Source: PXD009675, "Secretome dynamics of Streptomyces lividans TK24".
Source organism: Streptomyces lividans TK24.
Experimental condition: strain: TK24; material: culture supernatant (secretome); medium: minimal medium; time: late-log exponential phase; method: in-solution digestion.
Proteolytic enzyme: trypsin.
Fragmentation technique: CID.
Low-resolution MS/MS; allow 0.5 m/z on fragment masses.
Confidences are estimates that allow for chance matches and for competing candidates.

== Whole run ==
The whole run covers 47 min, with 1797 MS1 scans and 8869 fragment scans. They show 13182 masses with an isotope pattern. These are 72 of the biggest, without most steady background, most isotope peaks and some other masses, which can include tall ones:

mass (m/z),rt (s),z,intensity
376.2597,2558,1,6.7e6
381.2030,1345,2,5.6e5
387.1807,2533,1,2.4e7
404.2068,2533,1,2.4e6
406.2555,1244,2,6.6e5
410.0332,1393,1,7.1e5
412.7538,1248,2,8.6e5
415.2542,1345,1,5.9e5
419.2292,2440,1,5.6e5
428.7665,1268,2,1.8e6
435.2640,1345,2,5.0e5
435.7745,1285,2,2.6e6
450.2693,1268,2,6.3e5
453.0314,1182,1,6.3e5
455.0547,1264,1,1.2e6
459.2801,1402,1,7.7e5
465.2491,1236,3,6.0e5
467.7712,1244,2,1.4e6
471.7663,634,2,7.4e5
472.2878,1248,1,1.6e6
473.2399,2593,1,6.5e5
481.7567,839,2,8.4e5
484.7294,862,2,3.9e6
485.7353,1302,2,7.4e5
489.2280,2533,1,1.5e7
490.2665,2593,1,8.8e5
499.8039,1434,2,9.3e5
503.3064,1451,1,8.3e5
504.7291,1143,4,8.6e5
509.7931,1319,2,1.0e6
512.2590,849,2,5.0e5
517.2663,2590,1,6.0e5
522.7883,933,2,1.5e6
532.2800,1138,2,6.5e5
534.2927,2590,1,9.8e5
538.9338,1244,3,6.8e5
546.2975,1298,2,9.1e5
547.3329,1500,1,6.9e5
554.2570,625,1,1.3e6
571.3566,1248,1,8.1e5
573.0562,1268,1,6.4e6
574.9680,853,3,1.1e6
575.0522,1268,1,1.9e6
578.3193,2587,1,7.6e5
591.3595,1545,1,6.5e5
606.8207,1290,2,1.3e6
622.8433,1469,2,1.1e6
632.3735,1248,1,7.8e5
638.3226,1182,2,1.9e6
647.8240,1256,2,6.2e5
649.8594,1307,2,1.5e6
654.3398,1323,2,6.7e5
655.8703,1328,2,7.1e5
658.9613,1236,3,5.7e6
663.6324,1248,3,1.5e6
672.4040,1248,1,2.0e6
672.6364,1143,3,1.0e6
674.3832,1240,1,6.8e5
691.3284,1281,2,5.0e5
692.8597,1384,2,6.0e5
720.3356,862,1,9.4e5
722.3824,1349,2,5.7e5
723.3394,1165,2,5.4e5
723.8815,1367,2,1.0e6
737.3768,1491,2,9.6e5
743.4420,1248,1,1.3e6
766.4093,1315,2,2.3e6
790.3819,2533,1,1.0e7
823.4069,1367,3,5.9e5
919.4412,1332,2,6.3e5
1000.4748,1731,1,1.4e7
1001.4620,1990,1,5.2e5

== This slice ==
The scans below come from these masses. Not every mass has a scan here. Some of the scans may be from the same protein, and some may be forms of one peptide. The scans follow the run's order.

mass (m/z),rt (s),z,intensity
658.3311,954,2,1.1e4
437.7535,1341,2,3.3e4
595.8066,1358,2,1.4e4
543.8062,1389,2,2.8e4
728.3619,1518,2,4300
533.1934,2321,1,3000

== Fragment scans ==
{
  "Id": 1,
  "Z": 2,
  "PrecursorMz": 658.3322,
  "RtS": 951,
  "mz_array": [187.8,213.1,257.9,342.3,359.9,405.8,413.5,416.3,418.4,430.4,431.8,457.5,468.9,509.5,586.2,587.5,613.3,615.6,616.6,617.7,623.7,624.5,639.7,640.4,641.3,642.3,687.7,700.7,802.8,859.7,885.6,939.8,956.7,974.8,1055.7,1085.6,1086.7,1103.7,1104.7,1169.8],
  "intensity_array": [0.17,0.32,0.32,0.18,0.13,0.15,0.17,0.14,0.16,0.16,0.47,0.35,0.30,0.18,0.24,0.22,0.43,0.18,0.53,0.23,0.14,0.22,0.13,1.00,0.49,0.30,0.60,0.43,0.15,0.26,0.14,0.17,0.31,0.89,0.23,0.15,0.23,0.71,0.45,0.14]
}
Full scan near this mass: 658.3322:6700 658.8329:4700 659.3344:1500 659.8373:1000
Interpreted peaks:
616.6 → y6
687.7 → y7
802.8 → y8
859.7 → y9
430.4 → y9^2
974.8 → y10
1103.7 → y11
342.3 → b3
457.5 → b4
700.7 → b7
885.6 → b9
956.7 → b10
1055.7 → b11
1169.8 → b12
413.5 → y4-H2O
1085.6 → y11-H2O
1086.7 → y11-NH3
939.8 → b10-NH3
617.7 → y6 M+1
1104.7 → y11 M+1
Top hit: VLEDGDAGQAVNK (prob. 0.99)
Protein: Solute binding lipoprotein (SLIV_10395, A0ABN4DP02)

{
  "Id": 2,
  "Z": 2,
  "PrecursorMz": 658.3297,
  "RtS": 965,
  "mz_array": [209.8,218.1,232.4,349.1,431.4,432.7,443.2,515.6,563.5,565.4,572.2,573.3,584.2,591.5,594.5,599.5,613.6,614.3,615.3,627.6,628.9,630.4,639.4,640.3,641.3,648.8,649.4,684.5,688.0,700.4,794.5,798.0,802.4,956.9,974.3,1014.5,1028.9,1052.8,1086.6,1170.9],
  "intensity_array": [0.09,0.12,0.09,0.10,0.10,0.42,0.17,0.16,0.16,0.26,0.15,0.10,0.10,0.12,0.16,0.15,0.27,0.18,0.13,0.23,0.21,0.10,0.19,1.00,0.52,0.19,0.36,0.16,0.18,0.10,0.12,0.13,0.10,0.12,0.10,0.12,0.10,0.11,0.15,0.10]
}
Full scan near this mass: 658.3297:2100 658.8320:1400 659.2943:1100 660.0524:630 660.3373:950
The same precursor as scan 1 and at about the same time. Recurring here: that scan's b7, y8 and y10.
Interpreted peaks:
431.4 → y4
802.4 → y8
974.3 → y10
700.4 → b7
649.4 → p-H2O^2
Top hit: VLEDGDAGQAVNK (prob. 0.90)
Protein: Solute binding lipoprotein (SLIV_10395, A0ABN4DP02)

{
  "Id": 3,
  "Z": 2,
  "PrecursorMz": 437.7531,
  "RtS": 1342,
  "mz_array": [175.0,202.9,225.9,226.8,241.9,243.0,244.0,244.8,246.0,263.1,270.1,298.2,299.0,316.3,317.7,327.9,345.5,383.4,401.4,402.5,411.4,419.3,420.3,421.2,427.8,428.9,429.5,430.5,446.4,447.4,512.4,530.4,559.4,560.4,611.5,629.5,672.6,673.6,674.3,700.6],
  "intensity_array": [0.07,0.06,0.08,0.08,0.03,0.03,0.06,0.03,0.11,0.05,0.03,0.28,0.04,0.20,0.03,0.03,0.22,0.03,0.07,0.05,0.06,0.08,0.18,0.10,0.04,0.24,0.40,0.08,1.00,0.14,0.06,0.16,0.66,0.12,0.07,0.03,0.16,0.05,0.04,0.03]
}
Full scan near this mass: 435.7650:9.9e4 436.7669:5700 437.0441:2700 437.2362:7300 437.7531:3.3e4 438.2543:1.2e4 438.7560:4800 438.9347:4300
Interpreted peaks:
246.0 → y2
345.5 → y3
446.4 → y4
559.4 → y5
672.6 → y6
316.3 → b3
530.4 → b5
629.5 → b6
700.6 → b7
298.2 → b3-H2O
411.4 → b4-H2O
512.4 → b5-H2O
611.5 → b6-H2O
401.4 → a4
428.9 → p-H2O^2
447.4 → y4 M+1
560.4 → y5 M+1
673.6 → y6 M+1
Top hit: DSLLTVAR (prob. 0.99)
Protein: Branched-chain-amino-acid aminotransferase (ilvE, A0ABN4DR85)

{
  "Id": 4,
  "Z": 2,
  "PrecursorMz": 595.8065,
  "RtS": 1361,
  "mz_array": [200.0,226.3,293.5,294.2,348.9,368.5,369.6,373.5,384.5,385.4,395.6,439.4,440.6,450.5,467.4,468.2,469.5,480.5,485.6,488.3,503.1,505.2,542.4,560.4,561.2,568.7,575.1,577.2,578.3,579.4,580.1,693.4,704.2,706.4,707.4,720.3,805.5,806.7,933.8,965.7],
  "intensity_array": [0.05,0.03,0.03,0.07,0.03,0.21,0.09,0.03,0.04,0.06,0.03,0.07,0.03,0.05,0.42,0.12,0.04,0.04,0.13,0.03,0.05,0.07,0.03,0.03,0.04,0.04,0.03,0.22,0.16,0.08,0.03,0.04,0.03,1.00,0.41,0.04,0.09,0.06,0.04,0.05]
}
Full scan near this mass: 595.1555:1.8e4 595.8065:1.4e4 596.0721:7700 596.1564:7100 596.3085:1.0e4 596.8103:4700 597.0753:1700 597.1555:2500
Interpreted peaks:
480.5 → y4
706.4 → y6
805.5 → y7
933.8 → y8
503.1 → y9^2
485.6 → b5
368.5 → b4-H2O
693.4 → b7-H2O
467.4 → y8^2 or b5-H2O
707.4 → y6 M+1
806.7 → y7 M+1
Top hit: EGAQVPEVFSK (prob. 0.98)
Protein: Solute binding lipoprotein (SLIV_10395, A0ABN4DP02)

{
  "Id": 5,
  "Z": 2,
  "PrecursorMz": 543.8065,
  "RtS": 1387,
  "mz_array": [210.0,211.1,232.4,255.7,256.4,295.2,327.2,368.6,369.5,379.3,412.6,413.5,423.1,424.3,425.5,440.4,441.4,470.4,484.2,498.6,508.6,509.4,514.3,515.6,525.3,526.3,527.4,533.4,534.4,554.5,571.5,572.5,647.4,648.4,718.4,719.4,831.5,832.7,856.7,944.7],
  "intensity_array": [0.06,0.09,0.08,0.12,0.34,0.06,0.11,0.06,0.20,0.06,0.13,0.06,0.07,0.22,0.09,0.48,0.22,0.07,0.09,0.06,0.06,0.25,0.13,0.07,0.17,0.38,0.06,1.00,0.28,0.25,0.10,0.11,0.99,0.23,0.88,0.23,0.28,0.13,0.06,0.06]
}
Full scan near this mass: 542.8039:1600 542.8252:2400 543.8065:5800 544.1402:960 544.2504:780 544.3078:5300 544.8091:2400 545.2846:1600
Interpreted peaks:
232.4 → y2
379.3 → y3
533.4 → y5
647.4 → y6
718.4 → y7
831.5 → y8
944.7 → y9
508.6 → y10^2
256.4 → b3
369.5 → b4
440.4 → b5
554.5 → b6
534.4 → y5 M+1
648.4 → y6 M+1
719.4 → y7 M+1
Top hit: AAILANPGFGR (prob. 0.99)
Protein: Branched-chain-amino-acid aminotransferase (ilvE, A0ABN4DR85)

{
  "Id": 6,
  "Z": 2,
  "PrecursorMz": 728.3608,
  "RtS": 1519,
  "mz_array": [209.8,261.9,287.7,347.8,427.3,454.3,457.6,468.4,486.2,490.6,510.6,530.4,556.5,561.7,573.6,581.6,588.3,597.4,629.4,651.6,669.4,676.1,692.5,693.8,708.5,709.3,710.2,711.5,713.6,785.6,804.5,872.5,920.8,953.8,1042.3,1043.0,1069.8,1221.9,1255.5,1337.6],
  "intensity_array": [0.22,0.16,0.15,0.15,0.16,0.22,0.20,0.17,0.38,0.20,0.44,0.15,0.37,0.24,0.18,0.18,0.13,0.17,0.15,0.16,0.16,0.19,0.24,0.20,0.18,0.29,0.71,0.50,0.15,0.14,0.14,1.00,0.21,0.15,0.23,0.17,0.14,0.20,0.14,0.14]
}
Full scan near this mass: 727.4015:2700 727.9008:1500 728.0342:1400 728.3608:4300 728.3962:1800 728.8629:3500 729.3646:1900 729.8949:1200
Interpreted peaks:
510.6 → y4
597.4 → y5
872.5 → y7
454.3 → b5-NH3
713.6 → b7-H2O
Top hit: ALDNGLFQSYEAK (prob. 0.90)
Protein: Solute binding lipoprotein (SLIV_10395, A0ABN4DP02)

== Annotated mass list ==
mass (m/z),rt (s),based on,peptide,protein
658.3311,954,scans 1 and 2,VLEDGDAGQAVNK,Solute binding lipoprotein (A0ABN4DP02)
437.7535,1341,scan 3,DSLLTVAR,ilvE
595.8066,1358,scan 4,EGAQVPEVFSK,Solute binding lipoprotein (A0ABN4DP02)
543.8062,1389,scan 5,AAILANPGFGR,ilvE
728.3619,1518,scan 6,ALDNGLFQSYEAK,Solute binding lipoprotein (A0ABN4DP02)
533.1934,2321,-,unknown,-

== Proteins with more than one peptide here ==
- Scans 1, 2, 4 and 6: 3 peptides of Solute binding lipoprotein (SLIV_10395, A0ABN4DP02). These scans cover residues 84-96, 120-132 and 335-345 of its 378 residues.
- Scans 3 and 5: 2 peptides of Branched-chain-amino-acid aminotransferase (ilvE, A0ABN4DR85). These scans cover residues 21-31 and 268-275 of its 362 residues.